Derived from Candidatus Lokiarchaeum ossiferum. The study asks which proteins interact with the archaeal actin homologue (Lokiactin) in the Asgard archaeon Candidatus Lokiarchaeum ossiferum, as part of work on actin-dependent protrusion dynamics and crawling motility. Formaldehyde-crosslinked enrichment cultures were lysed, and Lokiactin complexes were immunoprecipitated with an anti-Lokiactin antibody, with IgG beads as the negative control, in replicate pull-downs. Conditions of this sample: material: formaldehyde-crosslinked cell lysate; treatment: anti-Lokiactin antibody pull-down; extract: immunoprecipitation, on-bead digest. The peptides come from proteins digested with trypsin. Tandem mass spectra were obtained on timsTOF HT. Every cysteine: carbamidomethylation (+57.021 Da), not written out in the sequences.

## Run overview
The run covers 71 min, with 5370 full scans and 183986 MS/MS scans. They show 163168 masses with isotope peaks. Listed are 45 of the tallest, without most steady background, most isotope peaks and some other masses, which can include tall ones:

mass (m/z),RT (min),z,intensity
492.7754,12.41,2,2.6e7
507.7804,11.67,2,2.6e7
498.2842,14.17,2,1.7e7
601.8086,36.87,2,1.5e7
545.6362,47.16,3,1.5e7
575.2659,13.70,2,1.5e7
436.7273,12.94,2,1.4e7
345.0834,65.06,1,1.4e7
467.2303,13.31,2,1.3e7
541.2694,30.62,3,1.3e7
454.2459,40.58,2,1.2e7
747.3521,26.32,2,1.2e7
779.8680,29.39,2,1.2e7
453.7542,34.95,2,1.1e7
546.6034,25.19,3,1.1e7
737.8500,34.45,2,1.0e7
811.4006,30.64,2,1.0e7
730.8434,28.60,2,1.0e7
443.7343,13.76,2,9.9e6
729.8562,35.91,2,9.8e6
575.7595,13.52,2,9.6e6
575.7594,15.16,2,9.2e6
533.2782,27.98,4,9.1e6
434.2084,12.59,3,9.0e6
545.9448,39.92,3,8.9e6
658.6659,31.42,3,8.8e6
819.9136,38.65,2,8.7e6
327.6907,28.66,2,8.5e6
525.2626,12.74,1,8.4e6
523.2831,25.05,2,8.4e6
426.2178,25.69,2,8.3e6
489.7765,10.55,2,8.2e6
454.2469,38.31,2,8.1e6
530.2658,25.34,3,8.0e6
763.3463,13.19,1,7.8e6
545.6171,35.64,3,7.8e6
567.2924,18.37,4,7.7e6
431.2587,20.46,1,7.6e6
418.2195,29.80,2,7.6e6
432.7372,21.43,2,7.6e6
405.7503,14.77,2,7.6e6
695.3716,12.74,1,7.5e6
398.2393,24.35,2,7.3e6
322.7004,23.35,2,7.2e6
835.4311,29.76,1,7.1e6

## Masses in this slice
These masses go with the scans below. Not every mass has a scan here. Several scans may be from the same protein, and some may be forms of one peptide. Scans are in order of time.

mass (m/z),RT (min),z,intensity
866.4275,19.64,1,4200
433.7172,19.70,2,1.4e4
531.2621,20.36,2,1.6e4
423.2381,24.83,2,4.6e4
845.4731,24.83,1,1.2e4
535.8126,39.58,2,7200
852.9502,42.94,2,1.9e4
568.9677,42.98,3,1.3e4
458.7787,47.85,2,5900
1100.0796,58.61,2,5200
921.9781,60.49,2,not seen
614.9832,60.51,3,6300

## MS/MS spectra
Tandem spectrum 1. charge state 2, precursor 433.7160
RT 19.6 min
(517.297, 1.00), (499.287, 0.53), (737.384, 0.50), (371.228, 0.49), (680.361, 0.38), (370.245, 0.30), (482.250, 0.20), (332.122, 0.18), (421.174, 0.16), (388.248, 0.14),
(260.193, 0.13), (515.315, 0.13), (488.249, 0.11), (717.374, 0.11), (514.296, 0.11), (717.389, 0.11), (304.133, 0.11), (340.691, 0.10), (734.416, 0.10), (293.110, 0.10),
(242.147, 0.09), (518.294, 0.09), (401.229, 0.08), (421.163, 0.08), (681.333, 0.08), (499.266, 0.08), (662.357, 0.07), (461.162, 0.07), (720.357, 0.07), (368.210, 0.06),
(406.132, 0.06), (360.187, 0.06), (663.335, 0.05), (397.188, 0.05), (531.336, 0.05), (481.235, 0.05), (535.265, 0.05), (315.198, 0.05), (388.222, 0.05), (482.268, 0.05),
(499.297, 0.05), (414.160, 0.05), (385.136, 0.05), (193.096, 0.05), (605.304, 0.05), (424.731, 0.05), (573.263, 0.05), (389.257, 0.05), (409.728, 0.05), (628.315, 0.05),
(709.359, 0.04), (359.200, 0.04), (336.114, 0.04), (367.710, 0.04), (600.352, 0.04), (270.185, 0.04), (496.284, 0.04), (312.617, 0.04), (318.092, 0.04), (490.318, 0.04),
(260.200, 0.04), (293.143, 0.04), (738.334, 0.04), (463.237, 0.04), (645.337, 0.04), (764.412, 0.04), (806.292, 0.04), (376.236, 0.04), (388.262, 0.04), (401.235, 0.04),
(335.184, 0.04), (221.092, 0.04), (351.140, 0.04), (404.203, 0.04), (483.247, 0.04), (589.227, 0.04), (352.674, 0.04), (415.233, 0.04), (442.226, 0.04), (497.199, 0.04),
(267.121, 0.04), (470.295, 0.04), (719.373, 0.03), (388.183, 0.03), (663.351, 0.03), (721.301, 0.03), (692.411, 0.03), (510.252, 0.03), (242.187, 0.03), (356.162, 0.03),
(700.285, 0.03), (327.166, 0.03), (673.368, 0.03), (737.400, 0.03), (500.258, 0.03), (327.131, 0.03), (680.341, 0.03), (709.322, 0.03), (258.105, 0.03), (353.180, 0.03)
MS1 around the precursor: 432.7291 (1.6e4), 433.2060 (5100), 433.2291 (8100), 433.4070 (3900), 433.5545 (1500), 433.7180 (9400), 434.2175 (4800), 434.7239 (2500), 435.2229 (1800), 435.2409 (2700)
Top candidate: EGYEQIK, 95%
Explained peaks: 193.096 -> int GY-CO; 221.092 -> int GY; 242.187 -> y2-H2O; 260.200 -> y2; 332.122 -> b3-H2O; 360.187 -> y6-H2O 2+; 370.245 -> y3-H2O; 371.228 -> y3-NH3; 388.262 -> y3; 421.174 -> int YEQ; 461.162 -> b4-H2O; 499.287 -> y4-H2O; 517.297 -> y4; 589.227 -> b5-H2O; 662.357 -> y5-H2O; 663.335 -> y5-NH3; 680.361 -> y5; 719.373 -> y6-H2O; 720.357 -> y6-NH3; 737.384 -> y6

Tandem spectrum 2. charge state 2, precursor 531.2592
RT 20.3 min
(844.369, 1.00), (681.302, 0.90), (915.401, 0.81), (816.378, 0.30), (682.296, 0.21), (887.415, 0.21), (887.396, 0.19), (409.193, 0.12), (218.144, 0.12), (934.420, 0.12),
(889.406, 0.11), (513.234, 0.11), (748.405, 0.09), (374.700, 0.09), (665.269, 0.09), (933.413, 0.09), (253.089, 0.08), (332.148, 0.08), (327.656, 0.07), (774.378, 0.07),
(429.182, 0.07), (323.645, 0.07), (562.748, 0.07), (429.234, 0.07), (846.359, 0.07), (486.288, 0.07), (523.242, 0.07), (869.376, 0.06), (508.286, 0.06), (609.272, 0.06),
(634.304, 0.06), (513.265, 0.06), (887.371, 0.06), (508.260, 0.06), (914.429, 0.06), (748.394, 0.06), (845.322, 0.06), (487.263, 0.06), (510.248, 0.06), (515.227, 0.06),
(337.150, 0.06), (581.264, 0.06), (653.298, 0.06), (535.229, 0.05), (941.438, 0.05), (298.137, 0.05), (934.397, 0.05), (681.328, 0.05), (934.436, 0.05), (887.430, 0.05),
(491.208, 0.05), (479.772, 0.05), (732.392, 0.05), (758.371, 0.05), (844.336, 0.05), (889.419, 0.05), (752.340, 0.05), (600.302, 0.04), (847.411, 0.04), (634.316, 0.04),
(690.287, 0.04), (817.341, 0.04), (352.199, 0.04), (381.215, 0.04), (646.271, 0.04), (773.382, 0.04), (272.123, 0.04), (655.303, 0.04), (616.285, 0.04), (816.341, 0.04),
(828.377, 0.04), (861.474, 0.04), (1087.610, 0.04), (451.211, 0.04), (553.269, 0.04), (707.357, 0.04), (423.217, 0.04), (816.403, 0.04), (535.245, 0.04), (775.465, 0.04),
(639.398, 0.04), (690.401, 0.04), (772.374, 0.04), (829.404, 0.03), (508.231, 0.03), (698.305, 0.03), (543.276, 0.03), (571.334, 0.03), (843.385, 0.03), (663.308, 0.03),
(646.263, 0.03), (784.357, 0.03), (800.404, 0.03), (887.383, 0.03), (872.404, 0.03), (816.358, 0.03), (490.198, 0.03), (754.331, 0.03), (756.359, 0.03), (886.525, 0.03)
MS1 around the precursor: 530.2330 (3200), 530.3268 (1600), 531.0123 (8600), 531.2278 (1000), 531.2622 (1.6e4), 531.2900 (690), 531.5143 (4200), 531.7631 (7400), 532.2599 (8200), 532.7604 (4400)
Top candidate: MRYTEYAK, 95%
Explained peaks: 332.148 -> b5-H2O 2+; 381.215 -> y3; 423.217 -> a3; 451.211 -> b3; 510.248 -> y4; 535.229 -> b4-NH3; 681.302 -> b5; 756.359 -> y6-H2O; 774.378 -> y6; 844.369 -> b6; 915.401 -> b7

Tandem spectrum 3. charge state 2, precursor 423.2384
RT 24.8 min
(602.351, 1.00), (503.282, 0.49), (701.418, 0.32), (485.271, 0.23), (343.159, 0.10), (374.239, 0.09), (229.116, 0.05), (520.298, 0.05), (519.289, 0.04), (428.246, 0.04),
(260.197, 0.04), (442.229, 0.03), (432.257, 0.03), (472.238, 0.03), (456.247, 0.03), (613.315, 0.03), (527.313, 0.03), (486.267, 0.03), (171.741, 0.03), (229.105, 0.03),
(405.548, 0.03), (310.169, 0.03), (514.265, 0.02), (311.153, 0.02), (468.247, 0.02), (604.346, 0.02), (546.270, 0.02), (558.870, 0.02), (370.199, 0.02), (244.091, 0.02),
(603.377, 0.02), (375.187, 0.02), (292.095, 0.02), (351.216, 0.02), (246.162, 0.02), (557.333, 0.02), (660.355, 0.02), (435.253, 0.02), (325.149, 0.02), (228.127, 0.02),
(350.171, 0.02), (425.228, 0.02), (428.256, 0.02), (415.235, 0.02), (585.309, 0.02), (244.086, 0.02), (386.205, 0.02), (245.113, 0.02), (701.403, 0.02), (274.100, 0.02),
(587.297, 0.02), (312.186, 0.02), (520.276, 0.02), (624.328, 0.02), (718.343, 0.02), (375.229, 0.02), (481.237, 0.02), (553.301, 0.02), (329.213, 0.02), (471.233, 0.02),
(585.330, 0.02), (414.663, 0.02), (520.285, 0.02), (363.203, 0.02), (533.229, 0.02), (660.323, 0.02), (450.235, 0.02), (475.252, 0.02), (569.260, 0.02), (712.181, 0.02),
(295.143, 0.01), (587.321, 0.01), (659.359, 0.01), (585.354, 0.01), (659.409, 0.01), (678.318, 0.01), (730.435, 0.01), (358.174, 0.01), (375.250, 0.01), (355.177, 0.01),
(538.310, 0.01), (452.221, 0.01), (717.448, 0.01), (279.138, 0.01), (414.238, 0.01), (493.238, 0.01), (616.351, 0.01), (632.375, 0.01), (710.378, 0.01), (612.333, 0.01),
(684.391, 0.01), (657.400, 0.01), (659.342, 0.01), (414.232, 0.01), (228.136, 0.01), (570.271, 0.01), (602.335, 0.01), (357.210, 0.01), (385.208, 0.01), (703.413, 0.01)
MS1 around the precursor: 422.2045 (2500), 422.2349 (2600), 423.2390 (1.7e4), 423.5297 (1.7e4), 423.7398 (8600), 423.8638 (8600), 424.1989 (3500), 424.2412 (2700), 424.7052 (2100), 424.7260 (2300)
Top candidate: GSVVENLK, 95%
Explained peaks: 228.136 -> int NL; 229.116 -> int VE; 244.091 -> int EN; 260.197 -> y2; 325.149 -> int VEN-H2O; 343.159 -> int VEN; 351.216 -> y6 2+; 357.210 -> y3-NH3; 374.239 -> y3; 414.238 -> prec-H2O 2+; 442.229 -> int VVEN; 456.247 -> int VENL; 472.238 -> b5; 485.271 -> y4-H2O; 503.282 -> y4; 569.260 -> b6-NH3; 585.330 -> y5-NH3; 602.351 -> y5; 684.391 -> y6-NH3; 701.418 -> y6

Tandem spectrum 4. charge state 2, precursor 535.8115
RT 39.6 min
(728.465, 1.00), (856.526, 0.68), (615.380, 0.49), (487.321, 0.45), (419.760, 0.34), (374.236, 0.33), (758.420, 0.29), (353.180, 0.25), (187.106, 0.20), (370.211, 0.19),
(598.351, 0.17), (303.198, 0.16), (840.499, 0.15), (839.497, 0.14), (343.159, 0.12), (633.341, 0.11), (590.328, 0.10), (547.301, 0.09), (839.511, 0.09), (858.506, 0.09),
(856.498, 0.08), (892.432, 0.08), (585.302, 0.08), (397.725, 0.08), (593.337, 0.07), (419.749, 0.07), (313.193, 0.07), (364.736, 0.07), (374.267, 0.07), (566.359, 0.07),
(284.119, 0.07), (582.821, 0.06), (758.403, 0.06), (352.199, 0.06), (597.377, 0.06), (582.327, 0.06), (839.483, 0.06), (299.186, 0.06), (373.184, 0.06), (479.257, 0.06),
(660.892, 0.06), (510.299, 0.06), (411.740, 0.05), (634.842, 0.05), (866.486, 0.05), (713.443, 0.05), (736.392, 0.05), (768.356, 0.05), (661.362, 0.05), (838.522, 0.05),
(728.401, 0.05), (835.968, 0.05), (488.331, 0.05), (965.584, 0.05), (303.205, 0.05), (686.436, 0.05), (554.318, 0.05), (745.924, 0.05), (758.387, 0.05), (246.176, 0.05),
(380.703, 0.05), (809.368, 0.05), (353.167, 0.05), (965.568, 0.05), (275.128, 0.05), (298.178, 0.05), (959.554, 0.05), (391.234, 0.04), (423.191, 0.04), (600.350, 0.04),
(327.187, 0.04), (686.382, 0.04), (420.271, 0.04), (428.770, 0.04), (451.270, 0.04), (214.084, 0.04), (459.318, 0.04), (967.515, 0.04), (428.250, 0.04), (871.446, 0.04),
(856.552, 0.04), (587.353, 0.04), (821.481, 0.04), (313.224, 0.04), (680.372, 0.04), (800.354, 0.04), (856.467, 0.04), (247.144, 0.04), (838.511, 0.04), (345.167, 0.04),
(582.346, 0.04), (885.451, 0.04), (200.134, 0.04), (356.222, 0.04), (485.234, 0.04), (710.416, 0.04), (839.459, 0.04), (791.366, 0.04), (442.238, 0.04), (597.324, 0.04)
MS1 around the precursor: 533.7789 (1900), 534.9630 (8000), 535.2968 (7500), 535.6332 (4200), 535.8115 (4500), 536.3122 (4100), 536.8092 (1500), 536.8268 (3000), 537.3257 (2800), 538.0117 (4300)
Top candidate: unassigned

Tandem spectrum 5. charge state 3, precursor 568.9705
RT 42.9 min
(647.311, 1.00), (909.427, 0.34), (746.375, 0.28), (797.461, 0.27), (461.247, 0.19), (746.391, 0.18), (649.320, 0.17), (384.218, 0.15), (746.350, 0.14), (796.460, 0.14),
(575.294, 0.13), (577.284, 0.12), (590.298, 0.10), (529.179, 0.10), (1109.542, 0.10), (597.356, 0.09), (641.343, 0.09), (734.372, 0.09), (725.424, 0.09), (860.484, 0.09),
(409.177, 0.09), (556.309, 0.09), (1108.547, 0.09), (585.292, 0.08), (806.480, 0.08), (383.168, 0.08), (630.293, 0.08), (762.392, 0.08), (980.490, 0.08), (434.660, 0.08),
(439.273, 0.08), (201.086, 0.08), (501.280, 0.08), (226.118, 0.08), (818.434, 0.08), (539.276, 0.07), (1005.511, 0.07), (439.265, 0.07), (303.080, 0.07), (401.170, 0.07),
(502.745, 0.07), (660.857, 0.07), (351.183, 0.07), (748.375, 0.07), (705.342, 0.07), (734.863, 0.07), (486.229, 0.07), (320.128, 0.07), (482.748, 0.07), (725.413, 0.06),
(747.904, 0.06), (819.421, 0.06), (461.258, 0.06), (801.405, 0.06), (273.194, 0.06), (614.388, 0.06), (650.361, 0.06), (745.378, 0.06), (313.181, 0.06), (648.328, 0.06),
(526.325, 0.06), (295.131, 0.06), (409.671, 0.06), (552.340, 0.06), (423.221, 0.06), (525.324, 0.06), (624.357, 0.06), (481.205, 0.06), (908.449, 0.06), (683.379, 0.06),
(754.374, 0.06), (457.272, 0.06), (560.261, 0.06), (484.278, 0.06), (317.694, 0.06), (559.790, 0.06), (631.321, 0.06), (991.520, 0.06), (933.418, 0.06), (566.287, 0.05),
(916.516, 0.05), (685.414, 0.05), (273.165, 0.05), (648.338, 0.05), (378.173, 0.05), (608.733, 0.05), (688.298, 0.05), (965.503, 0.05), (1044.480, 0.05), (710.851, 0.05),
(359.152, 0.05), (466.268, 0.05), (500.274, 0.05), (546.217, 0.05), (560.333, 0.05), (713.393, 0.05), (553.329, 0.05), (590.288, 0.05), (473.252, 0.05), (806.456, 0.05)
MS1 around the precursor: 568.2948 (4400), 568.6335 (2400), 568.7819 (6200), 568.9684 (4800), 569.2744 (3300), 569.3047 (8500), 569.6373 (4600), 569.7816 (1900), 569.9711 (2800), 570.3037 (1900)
Top candidate: LVEALAQAYVGESQAR, 99%
Explained peaks: 461.247 -> y4; 526.325 -> b5; 590.288 -> y5; 597.356 -> b6; 630.293 -> y6-NH3; 647.311 -> y6; 725.424 -> b7; 746.375 -> y7; 796.460 -> b8; 909.427 -> y8; 980.490 -> y9; 1108.547 -> y10; 1109.542 -> y10 M+1

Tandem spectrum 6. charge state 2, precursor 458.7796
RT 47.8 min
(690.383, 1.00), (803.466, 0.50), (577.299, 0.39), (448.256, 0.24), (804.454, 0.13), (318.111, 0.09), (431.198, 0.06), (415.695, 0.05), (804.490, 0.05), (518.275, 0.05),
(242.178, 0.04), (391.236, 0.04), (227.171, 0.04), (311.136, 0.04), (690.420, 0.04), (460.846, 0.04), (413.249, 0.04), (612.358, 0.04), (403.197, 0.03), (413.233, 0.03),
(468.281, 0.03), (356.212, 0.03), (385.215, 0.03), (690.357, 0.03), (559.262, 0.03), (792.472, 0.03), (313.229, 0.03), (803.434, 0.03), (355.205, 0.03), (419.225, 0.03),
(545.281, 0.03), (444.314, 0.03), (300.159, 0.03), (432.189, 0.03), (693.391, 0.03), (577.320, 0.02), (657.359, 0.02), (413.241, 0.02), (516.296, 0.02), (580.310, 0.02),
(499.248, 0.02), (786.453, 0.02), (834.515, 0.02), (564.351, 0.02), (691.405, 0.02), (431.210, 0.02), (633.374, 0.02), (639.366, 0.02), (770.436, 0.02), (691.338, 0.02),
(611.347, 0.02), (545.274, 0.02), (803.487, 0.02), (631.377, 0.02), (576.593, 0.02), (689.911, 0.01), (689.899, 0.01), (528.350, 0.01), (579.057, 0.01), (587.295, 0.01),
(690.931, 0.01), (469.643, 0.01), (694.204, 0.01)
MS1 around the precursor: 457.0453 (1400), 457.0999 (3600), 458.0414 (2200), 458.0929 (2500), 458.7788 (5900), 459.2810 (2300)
Top candidate: ILLEGMLK, 99%
Explained peaks: 227.171 -> b2; 318.111 -> int EGM; 391.236 -> y3; 448.256 -> y4; 577.299 -> y5; 657.359 -> b6; 690.383 -> y6; 770.436 -> b7; 803.466 -> y7

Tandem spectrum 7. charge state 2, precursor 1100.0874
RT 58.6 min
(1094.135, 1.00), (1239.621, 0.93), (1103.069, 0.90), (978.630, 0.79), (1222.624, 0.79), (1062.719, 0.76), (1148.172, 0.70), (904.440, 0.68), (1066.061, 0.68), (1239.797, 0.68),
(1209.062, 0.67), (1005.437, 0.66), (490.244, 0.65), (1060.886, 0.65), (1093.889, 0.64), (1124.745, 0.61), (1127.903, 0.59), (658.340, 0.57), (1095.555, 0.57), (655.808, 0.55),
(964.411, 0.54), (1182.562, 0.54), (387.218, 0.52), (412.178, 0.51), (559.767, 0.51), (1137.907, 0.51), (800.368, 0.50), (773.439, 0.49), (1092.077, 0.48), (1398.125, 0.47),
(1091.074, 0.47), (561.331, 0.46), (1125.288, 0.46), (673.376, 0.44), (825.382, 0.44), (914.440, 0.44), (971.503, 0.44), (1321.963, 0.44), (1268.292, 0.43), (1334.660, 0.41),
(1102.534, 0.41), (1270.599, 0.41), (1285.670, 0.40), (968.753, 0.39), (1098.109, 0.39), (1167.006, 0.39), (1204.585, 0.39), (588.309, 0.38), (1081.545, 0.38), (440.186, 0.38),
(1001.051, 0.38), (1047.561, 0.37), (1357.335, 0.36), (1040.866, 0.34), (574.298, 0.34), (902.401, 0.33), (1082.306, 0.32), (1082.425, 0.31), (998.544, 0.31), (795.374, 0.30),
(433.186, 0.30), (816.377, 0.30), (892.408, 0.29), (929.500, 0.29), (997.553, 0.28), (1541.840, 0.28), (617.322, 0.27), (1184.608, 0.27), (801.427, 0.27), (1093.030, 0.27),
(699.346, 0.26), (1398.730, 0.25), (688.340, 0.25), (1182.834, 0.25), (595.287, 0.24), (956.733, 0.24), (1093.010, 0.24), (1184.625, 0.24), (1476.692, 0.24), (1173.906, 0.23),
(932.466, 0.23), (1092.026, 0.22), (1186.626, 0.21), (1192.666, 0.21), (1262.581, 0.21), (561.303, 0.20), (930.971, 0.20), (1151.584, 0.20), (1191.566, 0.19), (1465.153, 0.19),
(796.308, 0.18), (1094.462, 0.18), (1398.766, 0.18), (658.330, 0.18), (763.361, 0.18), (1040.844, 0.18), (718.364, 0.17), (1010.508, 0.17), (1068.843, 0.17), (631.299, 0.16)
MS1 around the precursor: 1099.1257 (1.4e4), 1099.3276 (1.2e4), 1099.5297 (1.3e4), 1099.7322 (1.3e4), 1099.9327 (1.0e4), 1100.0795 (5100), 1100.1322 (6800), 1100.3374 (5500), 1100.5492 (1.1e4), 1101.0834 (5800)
Top candidate: AQGFGLGGILTPTGIGTPVEEGK, 90%
Explained peaks: 574.298 -> b6; 658.340 -> y6; 688.340 -> b8; 801.427 -> b9; 929.500 -> y9; 997.553 -> b11-H2O; 998.544 -> b11-NH3; 1091.074 -> prec-H2O 2+; 1184.608 -> y12; 1285.670 -> y13; 1398.730 -> y14; 1541.840 -> b17

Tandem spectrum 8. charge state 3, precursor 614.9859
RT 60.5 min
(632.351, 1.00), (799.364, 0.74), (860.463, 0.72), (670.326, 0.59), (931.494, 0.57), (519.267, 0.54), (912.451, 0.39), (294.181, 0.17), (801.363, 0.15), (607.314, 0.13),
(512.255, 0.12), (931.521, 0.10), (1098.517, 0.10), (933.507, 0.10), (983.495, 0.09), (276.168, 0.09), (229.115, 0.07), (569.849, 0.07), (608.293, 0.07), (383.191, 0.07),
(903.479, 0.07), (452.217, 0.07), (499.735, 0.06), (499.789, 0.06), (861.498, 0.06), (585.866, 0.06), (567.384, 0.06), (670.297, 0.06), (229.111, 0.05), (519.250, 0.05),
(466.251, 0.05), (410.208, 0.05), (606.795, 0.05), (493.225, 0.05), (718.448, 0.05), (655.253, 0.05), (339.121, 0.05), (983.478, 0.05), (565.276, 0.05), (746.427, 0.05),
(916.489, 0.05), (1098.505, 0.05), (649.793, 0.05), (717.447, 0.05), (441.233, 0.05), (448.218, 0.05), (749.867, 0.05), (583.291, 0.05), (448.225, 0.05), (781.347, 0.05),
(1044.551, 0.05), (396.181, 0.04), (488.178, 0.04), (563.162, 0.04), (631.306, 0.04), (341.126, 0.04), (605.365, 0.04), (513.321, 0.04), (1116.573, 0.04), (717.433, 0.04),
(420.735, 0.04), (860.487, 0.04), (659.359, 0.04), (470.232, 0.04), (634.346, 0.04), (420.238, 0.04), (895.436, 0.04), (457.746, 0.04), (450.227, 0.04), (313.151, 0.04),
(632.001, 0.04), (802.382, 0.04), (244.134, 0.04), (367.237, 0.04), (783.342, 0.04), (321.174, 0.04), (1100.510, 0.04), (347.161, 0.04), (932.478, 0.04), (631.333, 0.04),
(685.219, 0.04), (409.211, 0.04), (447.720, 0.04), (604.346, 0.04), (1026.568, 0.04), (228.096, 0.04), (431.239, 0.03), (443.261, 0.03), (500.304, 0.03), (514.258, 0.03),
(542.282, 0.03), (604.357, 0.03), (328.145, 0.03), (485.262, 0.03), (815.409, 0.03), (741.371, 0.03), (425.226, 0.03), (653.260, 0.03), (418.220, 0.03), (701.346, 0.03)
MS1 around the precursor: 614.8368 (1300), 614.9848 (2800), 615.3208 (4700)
Top candidate: RYQAILDALESASMFK, 99%
Explained peaks: 294.181 -> y2; 420.238 -> a3; 425.226 -> y3; 447.720 -> y8-H2O 2+; 448.218 -> y8-NH3 2+; 448.225 -> b3; 457.746 -> b8-NH3 2+; 466.251 -> b8 2+; 512.255 -> y4; 519.267 -> b4; 565.276 -> y5-H2O; 583.291 -> y5; 604.357 -> a5; 632.351 -> b5; 670.326 -> y6; 701.346 -> b13-NH3 2+; 781.347 -> y7-H2O; 799.364 -> y7; 860.463 -> b7; 895.436 -> y8-NH3; 912.451 -> y8; 931.494 -> b8; 983.478 -> y9; 1026.568 -> b9-H2O; 1098.517 -> y10

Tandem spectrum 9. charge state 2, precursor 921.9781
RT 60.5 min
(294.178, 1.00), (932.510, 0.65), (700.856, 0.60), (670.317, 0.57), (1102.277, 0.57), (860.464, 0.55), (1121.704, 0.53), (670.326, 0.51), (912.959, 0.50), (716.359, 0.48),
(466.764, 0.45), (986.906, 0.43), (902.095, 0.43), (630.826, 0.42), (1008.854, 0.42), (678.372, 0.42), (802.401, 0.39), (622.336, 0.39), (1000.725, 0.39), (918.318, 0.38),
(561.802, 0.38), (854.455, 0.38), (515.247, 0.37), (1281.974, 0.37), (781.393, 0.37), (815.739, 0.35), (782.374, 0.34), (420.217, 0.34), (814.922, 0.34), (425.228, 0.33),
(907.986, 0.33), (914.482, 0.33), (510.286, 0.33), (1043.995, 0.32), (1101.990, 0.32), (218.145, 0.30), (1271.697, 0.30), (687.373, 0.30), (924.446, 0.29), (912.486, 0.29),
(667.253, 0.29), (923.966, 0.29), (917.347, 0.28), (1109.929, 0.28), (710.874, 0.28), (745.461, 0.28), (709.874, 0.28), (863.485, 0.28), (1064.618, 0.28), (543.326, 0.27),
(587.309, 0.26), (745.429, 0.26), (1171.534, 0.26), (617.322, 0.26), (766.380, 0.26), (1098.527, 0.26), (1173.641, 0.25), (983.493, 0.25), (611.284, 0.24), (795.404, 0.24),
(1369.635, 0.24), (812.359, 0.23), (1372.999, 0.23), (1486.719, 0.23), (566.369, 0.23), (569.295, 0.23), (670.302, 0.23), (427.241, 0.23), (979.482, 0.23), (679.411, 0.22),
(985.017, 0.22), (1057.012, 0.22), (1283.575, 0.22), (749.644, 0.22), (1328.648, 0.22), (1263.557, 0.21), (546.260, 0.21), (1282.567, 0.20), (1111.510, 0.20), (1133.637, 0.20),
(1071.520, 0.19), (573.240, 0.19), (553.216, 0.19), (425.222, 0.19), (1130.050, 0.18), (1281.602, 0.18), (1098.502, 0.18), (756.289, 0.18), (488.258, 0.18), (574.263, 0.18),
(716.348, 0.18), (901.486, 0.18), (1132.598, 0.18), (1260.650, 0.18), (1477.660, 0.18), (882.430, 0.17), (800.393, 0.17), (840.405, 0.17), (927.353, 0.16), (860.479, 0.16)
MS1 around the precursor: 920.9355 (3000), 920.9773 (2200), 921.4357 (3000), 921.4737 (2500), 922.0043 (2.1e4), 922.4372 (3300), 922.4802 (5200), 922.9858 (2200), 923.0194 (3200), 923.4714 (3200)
Same neutral mass as scan 8, in a different charge state and at about the same time. The peaks in common include that scan's b7, y2, y3, y6, y9 and y10.
Top candidate: RYQAILDALESASMFK, 90%
Explained peaks: 294.178 -> y2; 425.222 -> y3; 587.309 -> b10 2+; 630.826 -> b11 2+; 670.326 -> y6; 700.856 -> b13-H2O 2+; 709.874 -> b13 2+; 745.429 -> b6; 766.380 -> b14-H2O 2+; 840.405 -> b15-NH3 2+; 860.464 -> b7; 912.959 -> prec-H2O 2+; 914.482 -> b8-NH3; 983.493 -> y9; 1098.502 -> y10; 1173.641 -> b10; 1260.650 -> b11

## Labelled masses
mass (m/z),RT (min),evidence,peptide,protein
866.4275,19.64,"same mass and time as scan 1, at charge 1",EGYEQIK,Ferritin-like diiron domain-containing protein (A0ABY6HTK6)
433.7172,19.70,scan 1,EGYEQIK,Ferritin-like diiron domain-containing protein (A0ABY6HTK6)
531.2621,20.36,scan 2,MRYTEYAK,Ferritin-like diiron domain-containing protein (A0ABY6HTK6)
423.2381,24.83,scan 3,GSVVENLK,Ferritin-like diiron domain-containing protein (A0ABY6HTK6)
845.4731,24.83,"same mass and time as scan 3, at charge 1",GSVVENLK,Ferritin-like diiron domain-containing protein (A0ABY6HTK6)
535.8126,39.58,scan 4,unassigned,-
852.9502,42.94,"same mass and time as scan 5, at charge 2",LVEALAQAYVGESQAR,Ferritin-like diiron domain-containing protein (A0ABY6HTK6)
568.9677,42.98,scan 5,LVEALAQAYVGESQAR,Ferritin-like diiron domain-containing protein (A0ABY6HTK6)
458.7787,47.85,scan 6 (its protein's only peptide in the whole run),ILLEGMLK,4-vinyl reductase 4VR domain-containing protein (A0ABY6I1Q6) (rests on one peptide)
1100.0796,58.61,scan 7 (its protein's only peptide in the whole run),AQGFGLGGILTPTGIGTPVEEGK,Branched-chain amino acid dehydrogenase (A0ABY6HV31) (rests on one peptide)
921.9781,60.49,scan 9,RYQAILDALESASMFK,Ferritin-like diiron domain-containing protein (A0ABY6HTK6)
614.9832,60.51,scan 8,RYQAILDALESASMFK,Ferritin-like diiron domain-containing protein (A0ABY6HTK6)

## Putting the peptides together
- Scans 1, 2, 3, 5, 8 and 9: 5 peptides of Ferritin-like diiron domain-containing protein (NEF87_002171, A0ABY6HTK6). These scans cover residues 21-44, 49-55, 102-109 and 155-170 of its 213 residues.